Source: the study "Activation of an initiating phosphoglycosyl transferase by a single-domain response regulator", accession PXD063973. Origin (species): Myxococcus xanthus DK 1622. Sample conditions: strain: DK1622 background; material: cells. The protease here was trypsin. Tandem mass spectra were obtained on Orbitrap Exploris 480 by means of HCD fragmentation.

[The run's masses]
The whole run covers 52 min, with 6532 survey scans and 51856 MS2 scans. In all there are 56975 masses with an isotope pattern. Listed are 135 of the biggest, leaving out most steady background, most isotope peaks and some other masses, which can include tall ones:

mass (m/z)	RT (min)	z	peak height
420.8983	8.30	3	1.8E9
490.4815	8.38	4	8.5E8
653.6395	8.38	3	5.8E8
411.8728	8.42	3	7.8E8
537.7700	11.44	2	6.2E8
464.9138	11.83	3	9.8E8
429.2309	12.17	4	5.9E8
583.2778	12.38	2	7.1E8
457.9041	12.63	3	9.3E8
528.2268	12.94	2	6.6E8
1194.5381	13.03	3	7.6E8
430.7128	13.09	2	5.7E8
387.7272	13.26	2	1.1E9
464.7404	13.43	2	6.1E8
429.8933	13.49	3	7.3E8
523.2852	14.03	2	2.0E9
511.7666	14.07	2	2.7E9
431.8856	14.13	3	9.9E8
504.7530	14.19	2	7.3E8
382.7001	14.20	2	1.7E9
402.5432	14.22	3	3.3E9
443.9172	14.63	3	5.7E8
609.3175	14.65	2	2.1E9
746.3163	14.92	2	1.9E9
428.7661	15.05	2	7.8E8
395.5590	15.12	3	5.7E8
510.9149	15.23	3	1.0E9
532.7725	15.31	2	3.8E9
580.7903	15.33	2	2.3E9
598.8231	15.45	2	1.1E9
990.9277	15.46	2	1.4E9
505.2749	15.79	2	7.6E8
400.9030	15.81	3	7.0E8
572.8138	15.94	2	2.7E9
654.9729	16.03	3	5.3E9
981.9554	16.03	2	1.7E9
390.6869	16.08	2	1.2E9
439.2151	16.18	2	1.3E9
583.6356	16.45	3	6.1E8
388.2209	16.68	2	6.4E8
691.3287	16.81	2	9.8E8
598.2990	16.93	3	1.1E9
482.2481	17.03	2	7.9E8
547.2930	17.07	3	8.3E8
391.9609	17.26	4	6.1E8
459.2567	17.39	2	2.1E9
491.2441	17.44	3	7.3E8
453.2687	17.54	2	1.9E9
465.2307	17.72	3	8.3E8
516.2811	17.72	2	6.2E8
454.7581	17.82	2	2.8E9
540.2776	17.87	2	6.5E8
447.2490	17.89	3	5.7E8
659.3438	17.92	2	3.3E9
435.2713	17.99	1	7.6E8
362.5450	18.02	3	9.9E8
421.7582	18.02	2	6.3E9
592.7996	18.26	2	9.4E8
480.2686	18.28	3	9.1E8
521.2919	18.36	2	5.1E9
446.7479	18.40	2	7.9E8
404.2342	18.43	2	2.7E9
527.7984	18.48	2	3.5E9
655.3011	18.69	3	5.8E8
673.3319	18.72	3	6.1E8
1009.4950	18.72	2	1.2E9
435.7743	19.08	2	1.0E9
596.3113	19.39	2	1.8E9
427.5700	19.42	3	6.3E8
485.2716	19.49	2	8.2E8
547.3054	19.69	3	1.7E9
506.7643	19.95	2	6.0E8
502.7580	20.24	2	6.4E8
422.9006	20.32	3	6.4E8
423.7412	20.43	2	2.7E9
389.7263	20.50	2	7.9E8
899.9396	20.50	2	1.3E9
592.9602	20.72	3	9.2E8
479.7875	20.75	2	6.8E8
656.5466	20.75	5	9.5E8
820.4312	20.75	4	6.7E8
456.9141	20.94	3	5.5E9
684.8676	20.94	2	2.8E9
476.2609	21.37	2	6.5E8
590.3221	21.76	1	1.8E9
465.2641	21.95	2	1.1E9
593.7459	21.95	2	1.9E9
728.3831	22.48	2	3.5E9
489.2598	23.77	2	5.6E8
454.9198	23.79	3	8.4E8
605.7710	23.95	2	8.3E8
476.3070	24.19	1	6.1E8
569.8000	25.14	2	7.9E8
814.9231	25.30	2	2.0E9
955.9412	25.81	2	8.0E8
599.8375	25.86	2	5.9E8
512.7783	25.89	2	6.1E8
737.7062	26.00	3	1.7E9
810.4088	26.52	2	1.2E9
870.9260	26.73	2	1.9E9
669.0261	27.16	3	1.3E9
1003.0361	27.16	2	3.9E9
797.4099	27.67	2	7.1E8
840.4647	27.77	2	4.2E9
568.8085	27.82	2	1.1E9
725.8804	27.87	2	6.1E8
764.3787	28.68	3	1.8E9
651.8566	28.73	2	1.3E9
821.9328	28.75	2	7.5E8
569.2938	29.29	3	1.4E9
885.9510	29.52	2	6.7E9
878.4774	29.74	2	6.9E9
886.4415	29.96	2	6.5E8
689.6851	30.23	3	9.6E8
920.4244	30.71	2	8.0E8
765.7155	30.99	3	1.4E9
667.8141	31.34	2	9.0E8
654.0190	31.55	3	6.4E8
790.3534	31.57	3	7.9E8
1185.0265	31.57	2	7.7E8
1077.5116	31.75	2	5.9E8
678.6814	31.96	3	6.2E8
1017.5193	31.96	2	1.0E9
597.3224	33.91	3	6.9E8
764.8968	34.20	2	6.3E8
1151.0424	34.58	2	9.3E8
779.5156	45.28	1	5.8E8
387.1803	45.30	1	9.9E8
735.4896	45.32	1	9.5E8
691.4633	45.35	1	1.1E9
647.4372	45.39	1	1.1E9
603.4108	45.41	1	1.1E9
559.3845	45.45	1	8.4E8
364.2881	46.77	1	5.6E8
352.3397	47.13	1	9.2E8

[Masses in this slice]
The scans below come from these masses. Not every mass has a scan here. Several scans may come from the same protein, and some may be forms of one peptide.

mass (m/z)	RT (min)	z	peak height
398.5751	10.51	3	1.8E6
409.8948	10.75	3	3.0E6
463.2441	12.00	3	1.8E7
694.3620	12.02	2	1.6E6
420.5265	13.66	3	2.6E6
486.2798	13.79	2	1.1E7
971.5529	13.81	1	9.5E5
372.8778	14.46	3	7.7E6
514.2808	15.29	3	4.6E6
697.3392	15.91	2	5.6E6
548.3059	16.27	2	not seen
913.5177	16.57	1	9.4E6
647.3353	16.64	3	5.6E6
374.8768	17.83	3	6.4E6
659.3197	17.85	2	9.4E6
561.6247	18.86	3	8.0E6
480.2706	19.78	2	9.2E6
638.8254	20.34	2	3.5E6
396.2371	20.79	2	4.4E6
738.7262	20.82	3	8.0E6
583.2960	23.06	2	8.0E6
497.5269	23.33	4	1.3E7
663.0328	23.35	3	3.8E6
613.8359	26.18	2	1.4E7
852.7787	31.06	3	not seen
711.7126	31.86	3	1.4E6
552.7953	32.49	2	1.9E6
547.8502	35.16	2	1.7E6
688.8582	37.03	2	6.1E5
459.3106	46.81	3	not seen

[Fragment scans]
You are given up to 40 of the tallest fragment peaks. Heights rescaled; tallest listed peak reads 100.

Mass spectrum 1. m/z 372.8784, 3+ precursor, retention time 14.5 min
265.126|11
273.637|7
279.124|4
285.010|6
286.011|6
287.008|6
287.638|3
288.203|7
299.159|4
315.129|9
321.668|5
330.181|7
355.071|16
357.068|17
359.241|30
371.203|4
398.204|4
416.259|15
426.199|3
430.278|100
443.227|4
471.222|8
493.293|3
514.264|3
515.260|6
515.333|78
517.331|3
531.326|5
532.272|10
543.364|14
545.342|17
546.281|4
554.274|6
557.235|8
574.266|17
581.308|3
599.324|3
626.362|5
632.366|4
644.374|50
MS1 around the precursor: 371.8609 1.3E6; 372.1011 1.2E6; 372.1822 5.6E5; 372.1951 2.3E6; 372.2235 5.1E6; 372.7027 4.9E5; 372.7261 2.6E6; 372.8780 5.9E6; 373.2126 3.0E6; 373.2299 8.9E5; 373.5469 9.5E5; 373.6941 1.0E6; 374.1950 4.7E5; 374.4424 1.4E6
Fragment matches:
359.24: y3 +LAR
430.28: y4 +A
543.36: y5 +I
493.29: y9++
574.27: b5
287.64: b5++
557.24: b5-NH3
279.12: b5-NH3++
315.13: internal-DQA
443.23: internal-KDQA
Best hit: MKDQAIALAR (good, 90%)

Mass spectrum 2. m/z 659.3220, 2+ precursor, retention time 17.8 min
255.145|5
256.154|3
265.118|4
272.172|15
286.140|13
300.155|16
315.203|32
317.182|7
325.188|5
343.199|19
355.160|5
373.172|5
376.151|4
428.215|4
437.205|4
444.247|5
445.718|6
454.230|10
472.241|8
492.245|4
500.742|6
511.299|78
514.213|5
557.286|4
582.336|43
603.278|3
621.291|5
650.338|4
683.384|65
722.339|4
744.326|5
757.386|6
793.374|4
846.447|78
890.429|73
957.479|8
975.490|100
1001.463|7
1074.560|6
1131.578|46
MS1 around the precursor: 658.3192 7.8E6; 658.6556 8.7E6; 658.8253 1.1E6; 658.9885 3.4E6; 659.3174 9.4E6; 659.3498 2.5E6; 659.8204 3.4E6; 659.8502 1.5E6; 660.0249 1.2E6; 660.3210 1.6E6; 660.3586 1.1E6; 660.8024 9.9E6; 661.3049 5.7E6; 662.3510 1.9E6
Fragment matches:
492.25: y4
621.29: y5 +E
722.34: y6 +T
793.37: y7 +A
890.43: y8 +P
445.72: y8++
1131.58: y10 +LQ
300.16: b3 +GEL
428.22: b4 +Q
603.28: y5-H2O
437.21: y8-NH3++
1001.46: y9-NH3
500.74: y9-H2O++
557.29: y10-H2O++
514.21: internal-PATED
Best hit: GELQPATEDMVK (firm, 99%)

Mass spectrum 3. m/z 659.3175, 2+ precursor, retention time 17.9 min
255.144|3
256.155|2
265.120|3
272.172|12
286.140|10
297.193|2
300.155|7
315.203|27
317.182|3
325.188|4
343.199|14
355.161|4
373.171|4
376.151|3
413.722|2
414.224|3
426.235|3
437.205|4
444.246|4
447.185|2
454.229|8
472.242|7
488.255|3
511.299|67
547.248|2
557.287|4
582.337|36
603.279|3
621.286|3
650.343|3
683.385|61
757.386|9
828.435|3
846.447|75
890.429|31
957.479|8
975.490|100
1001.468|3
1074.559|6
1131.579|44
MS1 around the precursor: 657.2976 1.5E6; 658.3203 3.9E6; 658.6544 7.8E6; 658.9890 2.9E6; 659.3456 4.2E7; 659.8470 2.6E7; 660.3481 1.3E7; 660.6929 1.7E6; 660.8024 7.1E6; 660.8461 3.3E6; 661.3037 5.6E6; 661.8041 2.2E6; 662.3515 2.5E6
The same precursor as scan 2 and at about the same time. Shared peaks include that scan's b3, y5, y8 and y10.
Fragment matches:
621.29: y5
890.43: y8 +PAT
1131.58: y10 +LQ
300.16: b3 +GEL
603.28: y5-H2O
437.21: y8-NH3++
1001.47: y9-NH3
557.29: y10-H2O++
Best hit: GELQPATEDMVK (good, 90%)

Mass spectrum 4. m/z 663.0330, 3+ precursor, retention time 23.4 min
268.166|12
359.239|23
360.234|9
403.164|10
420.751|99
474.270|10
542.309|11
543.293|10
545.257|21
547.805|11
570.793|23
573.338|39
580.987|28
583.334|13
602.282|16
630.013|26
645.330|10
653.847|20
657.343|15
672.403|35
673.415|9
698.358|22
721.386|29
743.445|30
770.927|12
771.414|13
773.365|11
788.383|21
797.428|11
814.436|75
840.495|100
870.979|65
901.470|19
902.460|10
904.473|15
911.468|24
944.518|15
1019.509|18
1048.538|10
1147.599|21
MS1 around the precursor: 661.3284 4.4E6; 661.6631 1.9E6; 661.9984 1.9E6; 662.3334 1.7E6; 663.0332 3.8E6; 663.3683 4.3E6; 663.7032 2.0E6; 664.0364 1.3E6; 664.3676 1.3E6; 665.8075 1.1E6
Fragment matches:
359.24: y3 +LAR
474.27: y4 +D
573.34: y5 +V
672.40: y6 +V
743.45: y7 +A
840.50: y8 +P
420.75: y8++
542.31: y10++ +DK
657.34: y12++ +DD
721.39: y13++ +K
770.93: y14++ +V
814.44: y15++ +S
543.29: y15+++
870.98: y16++ +I
580.99: y16+++
944.52: y17++ +F
630.01: y17+++
360.23: b3 +VFI
904.47: b8
1019.51: b9 +D
1147.60: b10 +K
268.17: internal-PAV
Best hit: VFISVKDDDKPAVVDLAR (firm, 99%)

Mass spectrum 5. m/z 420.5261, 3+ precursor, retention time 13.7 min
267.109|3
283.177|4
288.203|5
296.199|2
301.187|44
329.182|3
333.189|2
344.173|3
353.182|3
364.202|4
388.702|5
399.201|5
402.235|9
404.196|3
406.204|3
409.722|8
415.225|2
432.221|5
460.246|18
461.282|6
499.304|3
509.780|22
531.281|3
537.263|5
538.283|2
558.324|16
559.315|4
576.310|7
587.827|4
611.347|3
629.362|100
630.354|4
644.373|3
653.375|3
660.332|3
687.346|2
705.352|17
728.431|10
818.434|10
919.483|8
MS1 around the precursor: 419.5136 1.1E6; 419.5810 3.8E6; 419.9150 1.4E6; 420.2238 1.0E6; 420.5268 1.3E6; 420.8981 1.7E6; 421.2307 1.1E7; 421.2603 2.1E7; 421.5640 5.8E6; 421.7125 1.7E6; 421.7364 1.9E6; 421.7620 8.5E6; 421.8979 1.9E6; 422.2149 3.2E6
Fragment matches:
432.22: y4
660.33: y6 +EV
399.20: y7++ +H
537.26: y9++ +FE
Best hit: DAFEHEVAEGR (good, 90%)
Apparently also in the isolation window: SGVVTLEDTGRK, 3+, precursor 421.23. Ions: y4 461.28, y5 576.31, y6 705.35, y7 818.43, y8 919.48

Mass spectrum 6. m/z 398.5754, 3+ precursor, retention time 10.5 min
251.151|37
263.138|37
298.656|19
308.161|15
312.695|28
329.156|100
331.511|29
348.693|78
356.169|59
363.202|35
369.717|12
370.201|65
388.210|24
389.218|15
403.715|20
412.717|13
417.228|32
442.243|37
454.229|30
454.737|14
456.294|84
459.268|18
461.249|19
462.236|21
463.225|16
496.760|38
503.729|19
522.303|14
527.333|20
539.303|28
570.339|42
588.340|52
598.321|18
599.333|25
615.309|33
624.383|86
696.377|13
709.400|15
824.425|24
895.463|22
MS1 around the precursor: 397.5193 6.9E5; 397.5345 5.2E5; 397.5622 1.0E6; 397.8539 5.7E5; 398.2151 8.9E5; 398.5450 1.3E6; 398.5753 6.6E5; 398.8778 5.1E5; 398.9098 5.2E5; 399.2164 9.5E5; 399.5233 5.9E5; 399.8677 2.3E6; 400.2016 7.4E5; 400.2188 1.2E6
Fragment matches:
456.29: y4
527.33: y5 +A
624.38: y6 +P
312.70: y6++
329.16: b3 +RGD
442.24: b4 +I
570.34: b5 +K
369.72: b7++ +PA
Best hit: RGDIKPAPALR (firm, 99%)

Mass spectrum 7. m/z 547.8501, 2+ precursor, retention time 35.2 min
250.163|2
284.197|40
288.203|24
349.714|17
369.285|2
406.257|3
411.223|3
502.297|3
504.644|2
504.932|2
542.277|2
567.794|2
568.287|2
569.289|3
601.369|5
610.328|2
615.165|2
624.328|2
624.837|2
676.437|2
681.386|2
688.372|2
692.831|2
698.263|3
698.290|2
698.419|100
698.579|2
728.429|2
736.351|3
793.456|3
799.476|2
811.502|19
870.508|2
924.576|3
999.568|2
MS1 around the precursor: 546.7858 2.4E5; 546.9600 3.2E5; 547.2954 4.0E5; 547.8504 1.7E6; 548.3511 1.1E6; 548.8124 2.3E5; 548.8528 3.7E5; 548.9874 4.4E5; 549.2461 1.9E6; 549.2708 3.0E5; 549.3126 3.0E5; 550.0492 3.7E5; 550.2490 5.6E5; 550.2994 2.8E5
Fragment matches:
288.20: y2 +LR
502.30: y4 +VD
601.37: y5 +V
698.42: y6 +P
349.71: y6++
811.50: y7 +L
406.26: y7++
284.20: b3 +GLI
681.39: y6-NH3
411.22: internal-PVVD
Best hit: GLILPVVDLR (firm, 99%)

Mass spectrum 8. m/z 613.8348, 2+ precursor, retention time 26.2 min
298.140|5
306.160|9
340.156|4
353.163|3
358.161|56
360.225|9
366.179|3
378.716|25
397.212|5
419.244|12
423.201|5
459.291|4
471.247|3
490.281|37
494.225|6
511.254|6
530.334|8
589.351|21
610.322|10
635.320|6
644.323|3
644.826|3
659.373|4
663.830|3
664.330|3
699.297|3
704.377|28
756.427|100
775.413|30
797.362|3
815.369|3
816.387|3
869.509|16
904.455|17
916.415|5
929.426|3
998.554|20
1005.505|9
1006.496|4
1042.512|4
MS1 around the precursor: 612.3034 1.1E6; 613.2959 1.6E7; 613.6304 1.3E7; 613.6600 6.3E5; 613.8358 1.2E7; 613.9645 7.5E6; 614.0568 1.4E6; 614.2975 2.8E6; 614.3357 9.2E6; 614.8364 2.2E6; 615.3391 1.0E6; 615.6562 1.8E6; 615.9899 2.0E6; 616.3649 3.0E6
Fragment matches:
360.23: y3 +NVK
459.29: y4 +V
530.33: y5 +A
659.37: y6 +E
756.43: y7 +P
378.72: y7++
869.51: y8 +L
998.55: y9 +E
358.16: b3 +DIE
471.25: b4 +L
340.16: b3-H2O
298.14: internal-PEA
397.21: internal-PEAV
511.25: internal-PEAVN
610.32: internal-PEAVNV
Best hit: DIELPEAVNVK (firm, 99%)
Apparently also in the isolation window: TSTGFGPGGATEADVALMR, 3+, precursor 613.30. Ions: y2 306.16, y3 419.24, y4 490.28, b5 494.23, y5 589.35, y6 704.38, y7 775.41, y8 904.46, y9 1005.51

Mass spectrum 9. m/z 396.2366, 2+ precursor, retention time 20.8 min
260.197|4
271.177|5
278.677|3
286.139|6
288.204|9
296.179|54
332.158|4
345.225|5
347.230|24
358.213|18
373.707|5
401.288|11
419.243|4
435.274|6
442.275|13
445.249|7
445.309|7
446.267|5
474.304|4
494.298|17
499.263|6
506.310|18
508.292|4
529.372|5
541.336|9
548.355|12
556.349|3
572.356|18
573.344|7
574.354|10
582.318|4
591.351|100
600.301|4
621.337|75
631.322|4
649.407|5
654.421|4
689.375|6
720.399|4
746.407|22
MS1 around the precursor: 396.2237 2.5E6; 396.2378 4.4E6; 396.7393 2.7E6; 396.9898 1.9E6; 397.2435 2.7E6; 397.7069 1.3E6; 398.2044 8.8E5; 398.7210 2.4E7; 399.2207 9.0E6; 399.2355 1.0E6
Fragment matches:
347.23: y3 +ISK
494.30: y4 +F
591.35: y5 +P
296.18: y5++
445.25: b4
573.34: y5-H2O
358.21: internal-PFI
Best hit: TVPFISK (speculative, 25%)

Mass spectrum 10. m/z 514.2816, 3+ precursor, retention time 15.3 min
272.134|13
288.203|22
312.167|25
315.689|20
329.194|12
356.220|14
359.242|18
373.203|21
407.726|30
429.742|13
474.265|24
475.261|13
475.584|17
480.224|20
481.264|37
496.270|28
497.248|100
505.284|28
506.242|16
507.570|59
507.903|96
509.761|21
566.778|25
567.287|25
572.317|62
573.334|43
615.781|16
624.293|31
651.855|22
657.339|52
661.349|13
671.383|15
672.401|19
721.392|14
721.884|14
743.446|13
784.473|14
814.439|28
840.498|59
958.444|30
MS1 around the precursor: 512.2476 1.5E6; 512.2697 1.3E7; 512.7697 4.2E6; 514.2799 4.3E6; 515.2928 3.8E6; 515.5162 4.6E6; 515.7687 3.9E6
Relative to scan 4, this peptide measures about 446.25 Da lighter. Recurring here: scan 4's y3, y4, y5, y6, y7, y8, y12++ and y13++. Moved by the same mass, divided by the ion's charge: scan 4's y17+++ to 481.26 (y13+++ here).
Fragment matches:
359.24: y3 +LAR
474.27: y4 +D
573.33: y5 +V
672.40: y6 +V
743.45: y7 +A
840.50: y8 +P
657.34: y12++
721.39: y13++ +K
481.26: y13+++
Best hit: VKDDDKPAVVDLAR (firm, 99%)

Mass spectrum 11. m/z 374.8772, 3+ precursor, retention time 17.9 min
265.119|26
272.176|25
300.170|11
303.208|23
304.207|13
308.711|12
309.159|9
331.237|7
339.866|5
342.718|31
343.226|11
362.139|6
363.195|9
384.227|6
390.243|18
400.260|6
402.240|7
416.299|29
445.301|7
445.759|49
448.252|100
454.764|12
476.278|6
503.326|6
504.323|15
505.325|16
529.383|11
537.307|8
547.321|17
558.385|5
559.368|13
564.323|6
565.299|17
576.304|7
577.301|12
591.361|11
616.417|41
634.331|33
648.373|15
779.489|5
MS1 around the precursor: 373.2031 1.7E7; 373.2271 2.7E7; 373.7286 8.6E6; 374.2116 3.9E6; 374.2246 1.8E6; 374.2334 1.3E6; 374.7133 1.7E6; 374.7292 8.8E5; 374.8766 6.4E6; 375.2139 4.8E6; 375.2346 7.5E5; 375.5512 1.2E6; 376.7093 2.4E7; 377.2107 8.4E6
Fragment matches:
416.30: y3 +IKR
529.38: y4 +I
616.42: y5 +S
308.71: y5++
390.24: y6++ +Y
454.76: y7++ +E
445.76: y7-H2O++
Best hit: DVEYSIIKR (firm, 99%)

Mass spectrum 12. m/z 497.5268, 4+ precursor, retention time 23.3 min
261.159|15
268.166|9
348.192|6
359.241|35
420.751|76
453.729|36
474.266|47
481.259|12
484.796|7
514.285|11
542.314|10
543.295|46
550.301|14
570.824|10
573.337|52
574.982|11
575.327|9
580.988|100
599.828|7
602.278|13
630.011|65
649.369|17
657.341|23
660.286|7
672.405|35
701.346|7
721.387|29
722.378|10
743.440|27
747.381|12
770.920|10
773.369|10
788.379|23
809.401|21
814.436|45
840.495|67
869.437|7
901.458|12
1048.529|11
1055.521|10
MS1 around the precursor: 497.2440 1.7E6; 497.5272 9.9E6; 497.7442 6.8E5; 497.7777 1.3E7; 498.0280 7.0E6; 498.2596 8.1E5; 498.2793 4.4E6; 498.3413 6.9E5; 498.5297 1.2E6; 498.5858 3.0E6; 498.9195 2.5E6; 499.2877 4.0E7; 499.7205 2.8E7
Same neutral mass as scan 4, at another charge and at about the same time. The peaks in common include scan 4's y10++, y12++, y13++, y14++, y15++, y15+++, y16+++ and y17+++.
Fragment matches:
359.24: y3 +LAR
474.27: y4 +D
573.34: y5 +V
672.41: y6 +V
743.44: y7 +A
840.50: y8 +P
420.75: y8++
484.80: y9++ +K
542.31: y10++ +D
599.83: y11++ +D
657.34: y12++ +D
721.39: y13++ +K
481.26: y13+++
770.92: y14++ +V
514.29: y14+++
814.44: y15++ +S
543.30: y15+++
580.99: y16+++ +I
630.01: y17+++ +F
261.16: internal-FI
268.17: internal-PAV
348.19: internal-FIS
Best hit: VFISVKDDDKPAVVDLAR (firm, 99%)

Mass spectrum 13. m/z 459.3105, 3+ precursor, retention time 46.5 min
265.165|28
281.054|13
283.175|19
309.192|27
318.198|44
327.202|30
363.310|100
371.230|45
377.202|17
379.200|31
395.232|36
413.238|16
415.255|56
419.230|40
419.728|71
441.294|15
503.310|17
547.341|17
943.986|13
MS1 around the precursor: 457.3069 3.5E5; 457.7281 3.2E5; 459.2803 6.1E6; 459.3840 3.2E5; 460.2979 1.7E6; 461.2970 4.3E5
Fragment matches: nothing assigned
Best hit: unidentified

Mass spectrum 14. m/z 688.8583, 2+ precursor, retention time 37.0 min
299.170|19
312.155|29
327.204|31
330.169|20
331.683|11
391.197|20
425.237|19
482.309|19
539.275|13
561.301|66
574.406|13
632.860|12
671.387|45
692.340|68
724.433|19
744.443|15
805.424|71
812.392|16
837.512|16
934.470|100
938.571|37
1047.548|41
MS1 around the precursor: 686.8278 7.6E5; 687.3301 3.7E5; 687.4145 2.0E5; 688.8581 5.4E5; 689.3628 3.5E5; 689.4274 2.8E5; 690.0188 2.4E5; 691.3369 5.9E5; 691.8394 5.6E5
Fragment matches:
391.20: y3 +SER
561.30: y5 +GI
692.34: y6 +M
805.42: y7 +L
934.47: y8 +E
1047.55: y9 +L
330.17: b3 +ESL
312.16: b3-H2O
425.24: b4-H2O
Best hit: ESLLELMGISER (firm, 99%)

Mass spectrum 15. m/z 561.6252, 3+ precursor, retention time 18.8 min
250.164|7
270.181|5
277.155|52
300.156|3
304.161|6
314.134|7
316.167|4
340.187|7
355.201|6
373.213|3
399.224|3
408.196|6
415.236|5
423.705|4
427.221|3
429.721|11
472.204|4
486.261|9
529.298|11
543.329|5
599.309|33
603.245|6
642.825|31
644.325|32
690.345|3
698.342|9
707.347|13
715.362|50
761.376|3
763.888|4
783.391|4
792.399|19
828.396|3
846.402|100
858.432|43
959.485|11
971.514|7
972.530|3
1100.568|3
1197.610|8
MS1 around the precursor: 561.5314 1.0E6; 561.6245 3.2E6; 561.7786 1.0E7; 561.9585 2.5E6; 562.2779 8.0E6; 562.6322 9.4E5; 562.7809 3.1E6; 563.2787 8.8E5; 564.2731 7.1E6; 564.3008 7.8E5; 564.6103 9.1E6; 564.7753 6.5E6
Fragment matches:
304.16: y2 +ER
690.35: y5 +EKE
761.38: y6 +A
858.43: y7 +P
429.72: y7++
971.51: y8 +L
1100.57: y9 +E
1197.61: y10 +P
599.31: y10++
642.83: y11++ +S
707.35: y12++ +E
763.89: y13++ +L
792.40: y14++ +G
270.18: b3 +VGL
399.22: b4 +E
486.26: b5 +S
698.34: y12-H2O++
783.39: y14-H2O++
300.16: internal-GLE
314.13: internal-ESP
340.19: internal-PEL
427.22: internal-LESP
Best hit: VGLESPELPAEKEER (firm, 99%)

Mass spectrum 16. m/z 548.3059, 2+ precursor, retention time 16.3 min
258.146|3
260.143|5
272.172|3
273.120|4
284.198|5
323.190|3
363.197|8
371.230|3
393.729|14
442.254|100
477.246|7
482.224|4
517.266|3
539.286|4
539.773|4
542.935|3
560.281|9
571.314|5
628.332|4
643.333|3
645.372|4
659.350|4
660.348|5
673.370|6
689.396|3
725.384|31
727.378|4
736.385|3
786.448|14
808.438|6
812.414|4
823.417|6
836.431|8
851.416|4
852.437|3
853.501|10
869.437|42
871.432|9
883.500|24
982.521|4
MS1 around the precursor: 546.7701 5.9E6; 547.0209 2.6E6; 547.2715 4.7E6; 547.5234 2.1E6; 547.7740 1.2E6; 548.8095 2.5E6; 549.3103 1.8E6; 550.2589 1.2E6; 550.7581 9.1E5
Fragment matches:
571.31: y5
628.33: y6 +G
725.38: y7 +P
363.20: y7++
812.41: y8 +S
869.44: y9 +G
982.52: y10 +L
284.20: b3 +LLG
371.23: b4 +S
258.15: internal-LGS
482.22: internal-PGPET
Best hit: LLGSPGPETPK (firm, 99%)

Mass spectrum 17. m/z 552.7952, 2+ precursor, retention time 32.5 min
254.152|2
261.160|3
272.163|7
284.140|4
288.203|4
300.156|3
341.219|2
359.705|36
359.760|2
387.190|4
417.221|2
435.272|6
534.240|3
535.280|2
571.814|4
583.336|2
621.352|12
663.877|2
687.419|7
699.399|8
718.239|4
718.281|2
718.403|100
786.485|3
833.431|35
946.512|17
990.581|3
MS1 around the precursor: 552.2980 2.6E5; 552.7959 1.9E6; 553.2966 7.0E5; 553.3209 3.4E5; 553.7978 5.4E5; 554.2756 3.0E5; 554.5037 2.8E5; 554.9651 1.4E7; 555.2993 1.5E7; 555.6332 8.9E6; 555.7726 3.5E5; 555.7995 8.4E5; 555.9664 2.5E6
Fragment matches:
288.20: y2 +LR
435.27: y3 +F
621.35: y4 +W
718.40: y5 +P
359.71: y5++
833.43: y6 +D
417.22: y6++
946.51: y7 +I
272.16: b3 +SAI
387.19: b4 +D
254.15: b3-H2O
261.16: internal-FL
284.14: internal-PW
300.16: internal-AID
Best hit: SAIDPWFLR (firm, 99%)

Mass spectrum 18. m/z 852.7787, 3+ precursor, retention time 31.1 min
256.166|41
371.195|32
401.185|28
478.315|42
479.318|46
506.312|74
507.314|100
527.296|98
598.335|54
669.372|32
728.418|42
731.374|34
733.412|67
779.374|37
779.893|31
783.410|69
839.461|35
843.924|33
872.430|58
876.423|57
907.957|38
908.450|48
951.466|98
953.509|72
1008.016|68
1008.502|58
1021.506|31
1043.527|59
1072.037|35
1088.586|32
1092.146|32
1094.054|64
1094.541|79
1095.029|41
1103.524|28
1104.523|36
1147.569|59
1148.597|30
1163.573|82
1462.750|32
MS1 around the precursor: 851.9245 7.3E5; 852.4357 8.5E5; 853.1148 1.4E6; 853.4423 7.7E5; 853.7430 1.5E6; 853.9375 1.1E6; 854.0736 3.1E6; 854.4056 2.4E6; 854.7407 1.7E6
Fragment matches:
779.37: y14++
872.43: y16++ +SV
907.96: y17++ +A
951.47: y18++ +S
1008.02: y19++ +L
1043.53: y20++ +A
1094.05: y21++ +T
256.17: b3 +ALA
728.42: y6-NH3
908.45: y17++ isotope
Best hit: ALALTALSASVAPEEADEARELATR with an M+1 precursor (good, 90%)

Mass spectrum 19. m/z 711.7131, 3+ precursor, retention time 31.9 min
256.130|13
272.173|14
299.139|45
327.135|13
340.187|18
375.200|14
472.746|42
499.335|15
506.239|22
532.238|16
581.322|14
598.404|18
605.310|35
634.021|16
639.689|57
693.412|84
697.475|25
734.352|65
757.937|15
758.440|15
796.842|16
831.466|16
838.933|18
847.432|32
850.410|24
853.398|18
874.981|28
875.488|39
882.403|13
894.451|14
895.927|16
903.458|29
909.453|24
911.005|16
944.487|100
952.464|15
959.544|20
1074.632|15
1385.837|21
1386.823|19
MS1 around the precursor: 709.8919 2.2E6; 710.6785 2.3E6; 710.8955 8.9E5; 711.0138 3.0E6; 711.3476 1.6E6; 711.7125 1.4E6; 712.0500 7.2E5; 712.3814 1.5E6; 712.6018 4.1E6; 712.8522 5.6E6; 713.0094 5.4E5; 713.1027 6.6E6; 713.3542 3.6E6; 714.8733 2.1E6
Fragment matches:
272.17: y2 +PR
499.34: y4 +KV
598.40: y5 +V
697.48: y6 +V
1074.63: y9 +DYV
1385.84: y12 +PTL
693.41: y12++
757.94: y13++ +E
831.47: y14++ +F
874.98: y15++ +S
639.69: y17+++ +PA
256.13: internal-PAS
532.24: internal-PASFE
758.44: y13++ isotope
875.49: y15++ isotope
Best hit: DTPASFEPTLDYVVVKVPR (firm, 99%)
Apparently also in the isolation window: VVPHAFEEPKYFEGC[+57.0215]LPIEVMAER, 4+, precursor 712.60. Ions: y3 375.20, y4 506.24, y5 605.31, y6 734.35, y7 847.43, b8 909.45, y8 944.49

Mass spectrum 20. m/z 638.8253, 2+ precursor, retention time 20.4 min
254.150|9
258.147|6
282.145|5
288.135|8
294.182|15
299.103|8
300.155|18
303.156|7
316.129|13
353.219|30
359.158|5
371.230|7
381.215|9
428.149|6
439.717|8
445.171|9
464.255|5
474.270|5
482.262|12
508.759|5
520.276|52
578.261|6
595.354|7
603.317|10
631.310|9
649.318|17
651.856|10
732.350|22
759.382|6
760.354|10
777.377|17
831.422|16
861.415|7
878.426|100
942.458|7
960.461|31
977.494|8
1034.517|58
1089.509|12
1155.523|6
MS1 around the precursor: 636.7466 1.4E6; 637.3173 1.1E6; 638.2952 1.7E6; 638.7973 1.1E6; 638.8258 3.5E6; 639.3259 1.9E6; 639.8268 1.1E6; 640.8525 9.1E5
Fragment matches:
294.18: y2 +FK
520.28: y4 +PE
649.32: y5 +E
777.38: y6 +Q
878.43: y7 +T
439.72: y7++
977.49: y8 +V
1034.52: y9 +G
300.16: b3 +ELG
631.31: y5-H2O
760.35: y6-NH3
960.46: y8-NH3
508.76: y9-H2O++
282.15: b3-H2O
381.22: b4-H2O
482.26: b5-H2O
258.15: internal-GVT
359.16: internal-TQE
371.23: internal-LGVT
Best hit: ELGVTQEPEFK (firm, 99%)
Apparently also in the isolation window: WEEVEEEIGR, 2+, precursor 638.30. Ions: b2 316.13, b3 445.17, y4 474.27, y6 732.35, y7 831.42, y9 1089.51

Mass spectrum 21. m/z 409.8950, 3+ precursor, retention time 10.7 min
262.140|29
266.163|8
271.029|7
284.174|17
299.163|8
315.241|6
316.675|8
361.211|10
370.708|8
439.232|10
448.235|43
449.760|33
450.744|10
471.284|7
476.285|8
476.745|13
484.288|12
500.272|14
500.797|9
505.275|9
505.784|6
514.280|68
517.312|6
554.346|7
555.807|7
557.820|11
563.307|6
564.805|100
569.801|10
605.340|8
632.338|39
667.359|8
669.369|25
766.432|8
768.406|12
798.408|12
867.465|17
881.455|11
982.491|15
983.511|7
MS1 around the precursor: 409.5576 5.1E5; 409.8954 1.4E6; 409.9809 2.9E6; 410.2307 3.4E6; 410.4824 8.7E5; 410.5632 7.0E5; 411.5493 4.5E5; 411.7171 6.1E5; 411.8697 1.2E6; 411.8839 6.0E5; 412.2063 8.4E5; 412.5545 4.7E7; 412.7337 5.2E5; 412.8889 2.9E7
Fragment matches:
262.14: y2 +DK
361.21: y3 +V
449.76: y8++
514.28: y9++ +E
564.81: y10++ +T
867.47: b8
505.28: y9-H2O++
Best hit: VTEGRPNIVDK (firm, 98%)

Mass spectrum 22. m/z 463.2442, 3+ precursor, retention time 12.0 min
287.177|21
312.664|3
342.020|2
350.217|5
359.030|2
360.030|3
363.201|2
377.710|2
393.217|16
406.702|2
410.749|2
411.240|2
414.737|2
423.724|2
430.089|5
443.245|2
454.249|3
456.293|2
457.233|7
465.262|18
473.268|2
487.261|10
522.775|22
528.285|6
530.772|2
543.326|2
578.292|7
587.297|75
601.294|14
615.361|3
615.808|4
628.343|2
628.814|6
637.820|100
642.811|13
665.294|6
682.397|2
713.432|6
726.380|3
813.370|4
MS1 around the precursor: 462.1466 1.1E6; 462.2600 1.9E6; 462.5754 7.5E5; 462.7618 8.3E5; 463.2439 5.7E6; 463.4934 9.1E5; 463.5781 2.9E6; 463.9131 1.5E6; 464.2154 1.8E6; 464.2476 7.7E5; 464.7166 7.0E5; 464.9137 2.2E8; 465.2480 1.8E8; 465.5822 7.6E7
Fragment matches:
456.29: y4
543.33: y5 +S
350.22: y6++ +R
414.74: y7++ +E
465.26: y8++ +T
522.78: y9++ +D
587.30: y10++ +E
637.82: y11++ +T
682.40: y6-NH3
578.29: y10-H2O++
628.81: y11-H2O++
Best hit: LTEDTERSPIAR (firm, 99%)

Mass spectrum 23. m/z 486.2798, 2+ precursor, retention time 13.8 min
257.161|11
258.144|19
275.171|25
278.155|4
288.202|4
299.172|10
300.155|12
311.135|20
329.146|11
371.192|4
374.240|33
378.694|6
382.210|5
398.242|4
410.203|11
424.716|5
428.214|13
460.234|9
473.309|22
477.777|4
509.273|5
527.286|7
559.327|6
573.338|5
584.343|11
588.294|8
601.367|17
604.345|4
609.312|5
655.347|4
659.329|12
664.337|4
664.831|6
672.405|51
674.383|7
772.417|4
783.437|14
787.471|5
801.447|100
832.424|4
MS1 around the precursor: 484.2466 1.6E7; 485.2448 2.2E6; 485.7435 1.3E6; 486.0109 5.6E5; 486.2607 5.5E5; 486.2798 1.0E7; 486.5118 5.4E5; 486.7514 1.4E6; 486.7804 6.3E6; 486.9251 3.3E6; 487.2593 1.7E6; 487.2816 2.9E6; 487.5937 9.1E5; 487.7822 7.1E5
Fragment matches:
275.17: y2 +QK
374.24: y3 +V
473.31: y4 +V
601.37: y5 +Q
672.41: y6 +A
801.45: y7 +E
300.16: b3 +GIE
371.19: b4 +A
257.16: y2-H2O
258.14: y2-NH3
584.34: y5-NH3
783.44: y7-H2O
299.17: internal-AQV
311.14: internal-EAQ-H2O
329.15: internal-EAQ
398.24: internal-AQVV
428.21: internal-EAQV
Best hit: GIEAQVVQK (firm, 99%)

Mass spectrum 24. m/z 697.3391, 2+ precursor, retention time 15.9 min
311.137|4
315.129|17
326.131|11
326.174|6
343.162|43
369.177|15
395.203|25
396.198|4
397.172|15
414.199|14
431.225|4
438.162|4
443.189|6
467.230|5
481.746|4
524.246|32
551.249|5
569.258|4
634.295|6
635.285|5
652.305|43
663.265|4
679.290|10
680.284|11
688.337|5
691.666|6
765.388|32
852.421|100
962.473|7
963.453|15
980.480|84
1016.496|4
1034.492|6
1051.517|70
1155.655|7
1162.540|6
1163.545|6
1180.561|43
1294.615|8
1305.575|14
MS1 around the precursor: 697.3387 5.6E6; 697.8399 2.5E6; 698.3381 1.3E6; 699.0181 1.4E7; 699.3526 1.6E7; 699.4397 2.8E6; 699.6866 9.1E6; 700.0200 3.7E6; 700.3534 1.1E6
Fragment matches:
395.20: y3 +YGR
524.25: y4 +E
652.31: y5 +Q
765.39: y6 +L
852.42: y7 +S
980.48: y8 +Q
1051.52: y9 +A
1180.56: y10 +E
343.16: b3 +VNE
414.20: b4 +A
1162.54: b10
634.30: y5-H2O
635.29: y5-NH3
962.47: y8-H2O
963.45: y8-NH3
1034.49: y9-NH3
326.13: b3-NH3
397.17: b4-NH3
688.34: prec-H2O++
315.13: internal-NEA
443.19: internal-NEAQ
1163.55: b10 isotope
Best hit: VNEAQSLQEYGR (firm, 99%)

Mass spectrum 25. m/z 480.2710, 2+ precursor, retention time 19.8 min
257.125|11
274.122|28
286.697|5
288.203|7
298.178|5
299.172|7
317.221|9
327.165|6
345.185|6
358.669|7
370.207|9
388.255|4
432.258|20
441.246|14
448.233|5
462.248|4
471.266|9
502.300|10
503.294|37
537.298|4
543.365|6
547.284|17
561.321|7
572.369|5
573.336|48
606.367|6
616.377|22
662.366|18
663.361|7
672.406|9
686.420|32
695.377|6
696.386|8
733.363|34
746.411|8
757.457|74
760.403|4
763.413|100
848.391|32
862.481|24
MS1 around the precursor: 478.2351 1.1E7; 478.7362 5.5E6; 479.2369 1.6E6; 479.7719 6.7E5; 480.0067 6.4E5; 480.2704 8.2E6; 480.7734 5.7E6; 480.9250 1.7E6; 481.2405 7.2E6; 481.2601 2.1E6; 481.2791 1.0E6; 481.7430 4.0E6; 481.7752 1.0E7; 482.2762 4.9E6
Fragment matches:
317.22: y3 +IGK
388.26: y4 +A
502.30: y5 +N
573.34: y6 +A
686.42: y7 +I
757.46: y8 +A
274.12: b3 +AMA
471.27: prec-H2O++
257.13: internal-ANA
299.17: internal-IAN
370.21: internal-AIAN
Best hit: AMAIANAIGK (firm, 99%)

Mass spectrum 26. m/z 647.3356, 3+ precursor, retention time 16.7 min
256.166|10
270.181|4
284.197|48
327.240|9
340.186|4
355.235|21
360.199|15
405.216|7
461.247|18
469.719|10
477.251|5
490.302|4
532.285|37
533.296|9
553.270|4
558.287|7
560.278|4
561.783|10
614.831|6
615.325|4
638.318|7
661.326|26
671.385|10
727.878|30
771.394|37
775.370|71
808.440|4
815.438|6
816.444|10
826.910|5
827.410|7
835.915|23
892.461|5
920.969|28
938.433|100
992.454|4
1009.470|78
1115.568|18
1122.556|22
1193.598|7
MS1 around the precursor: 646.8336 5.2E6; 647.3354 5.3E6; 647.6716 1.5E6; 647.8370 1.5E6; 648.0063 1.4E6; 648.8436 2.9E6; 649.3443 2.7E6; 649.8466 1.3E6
Against scan 15, the neutral mass is about 257.13 Da heavier. Shared peaks include that scan's b3. Moved by the same mass, divided by the ion's charge: that scan's y7 to 1115.57 (y9 here), y7++ to 558.29 (y9++ here), y10++ to 727.88 (y12++ here), y11++ to 771.39 (y13++ here), y12++ to 835.92 (y14++ here).
Fragment matches:
1115.57: y9
558.29: y9++
614.83: y10++ +L
727.88: y12++ +PE
771.39: y13++ +S
835.92: y14++ +E
892.46: y15++ +L
920.97: y16++ +G
270.18: b3 +VGL
826.91: y14-H2O++
827.41: y14-NH3++
340.19: internal-PEL
Best hit: VGLESPELPAEKEEREK (firm, 99%)

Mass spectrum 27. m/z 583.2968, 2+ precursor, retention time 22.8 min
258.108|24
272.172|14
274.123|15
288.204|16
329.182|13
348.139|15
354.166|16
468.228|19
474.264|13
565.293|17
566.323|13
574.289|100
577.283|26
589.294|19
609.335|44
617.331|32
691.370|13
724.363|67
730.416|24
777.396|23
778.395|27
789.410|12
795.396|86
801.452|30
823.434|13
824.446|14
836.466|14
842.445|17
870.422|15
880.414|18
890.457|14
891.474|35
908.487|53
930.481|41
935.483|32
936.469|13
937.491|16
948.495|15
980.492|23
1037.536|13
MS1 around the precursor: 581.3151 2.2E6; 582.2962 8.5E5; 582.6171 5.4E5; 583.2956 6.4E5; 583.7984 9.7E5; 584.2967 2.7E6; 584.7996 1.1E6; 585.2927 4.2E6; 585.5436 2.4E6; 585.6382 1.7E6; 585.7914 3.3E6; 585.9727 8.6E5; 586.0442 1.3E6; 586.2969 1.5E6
Fragment matches:
288.20: y2 +IR
609.34: y5 +SFS
724.36: y6 +D
795.40: y7 +A
908.49: y8 +I
1037.54: y9 +E
258.11: b2 +QE
777.40: y7-H2O
890.46: y8-H2O
891.47: y8-NH3
354.17: b3-NH3
574.29: prec-H2O++
Best hit: QEIADSFSIR (firm, 99%)

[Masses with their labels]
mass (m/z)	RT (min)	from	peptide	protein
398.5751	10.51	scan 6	RGDIKPAPALR	cheW
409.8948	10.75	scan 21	VTEGRPNIVDK	carB
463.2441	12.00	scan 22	LTEDTERSPIAR	Uncharacterized protein (Q1DCB3)
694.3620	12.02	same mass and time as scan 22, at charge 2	LTEDTERSPIAR	Uncharacterized protein (Q1DCB3)
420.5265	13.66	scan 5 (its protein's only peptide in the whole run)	DAFEHEVAEGR	PLD phosphodiesterase domain-containing protein (Q1D4G8) (rests on one peptide)
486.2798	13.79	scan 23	GIEAQVVQK	carB
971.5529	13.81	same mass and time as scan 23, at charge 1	GIEAQVVQK	carB
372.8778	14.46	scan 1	MKDQAIALAR	carB
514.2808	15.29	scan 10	VKDDDKPAVVDLAR	carB
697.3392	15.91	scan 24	VNEAQSLQEYGR	carB
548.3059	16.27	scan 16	LLGSPGPETPK	cheW
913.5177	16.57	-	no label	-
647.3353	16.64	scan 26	VGLESPELPAEKEEREK	carB
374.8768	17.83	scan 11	DVEYSIIKR	aglS
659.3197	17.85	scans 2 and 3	GELQPATEDMVK	Uncharacterized protein (Q1DCB3)
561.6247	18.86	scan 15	VGLESPELPAEKEER	carB
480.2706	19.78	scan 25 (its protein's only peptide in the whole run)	AMAIANAIGK	StkC (Q1D6Q1) (rests on one peptide)
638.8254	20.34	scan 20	ELGVTQEPEFK	carB
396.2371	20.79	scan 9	TVPFISK (only a guess)	carB, if the peptide is right
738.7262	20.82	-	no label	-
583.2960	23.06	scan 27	QEIADSFSIR	carB
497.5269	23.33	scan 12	VFISVKDDDKPAVVDLAR	carB
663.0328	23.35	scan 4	VFISVKDDDKPAVVDLAR	carB
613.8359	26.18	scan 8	DIELPEAVNVK	aglS
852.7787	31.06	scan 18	ALALTALSASVAPEEADEARELATR with an M+1 precursor	Asparagine synthetase domain-containing protein (Q1D532)
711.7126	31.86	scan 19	DTPASFEPTLDYVVVKVPR	carB
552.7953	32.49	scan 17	SAIDPWFLR	carB
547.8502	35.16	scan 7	GLILPVVDLR	cheW
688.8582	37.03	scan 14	ESLLELMGISER	Uncharacterized protein (Q1DCB3)
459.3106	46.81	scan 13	no label	-

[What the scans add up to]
- Scans 1, 4, 10, 12, 15, 17, 19, 20, 21, 23, 24, 26 and 27: 12 peptides of Carbamoyl phosphate synthase large chain (carB, Q1D6Y8). These scans cover residues 342-360, 406-422, 456-464, 470-481, 810-819, 877-887, 946-963, 986-1005 and 1022-1031 of its 1083 residues. Scan 9 may belong here too.
- Scans 2, 3, 14 and 22: 3 peptides of Uncharacterized protein (MXAN_1453, Q1DCB3). These scans cover residues 212-235 and 289-300 of its 317 residues.
- Scans 6, 7 and 16: 3 peptides of Chemotaxis protein CheW (cheW, Q1D355). These scans cover residues 73-82, 85-95 and 123-133 of its 174 residues.
- Scans 8 and 11: 2 peptides of Adventurous gliding motility protein AglS (aglS, Q1CX96). These scans cover residues 66-76 and 151-159 of its 194 residues.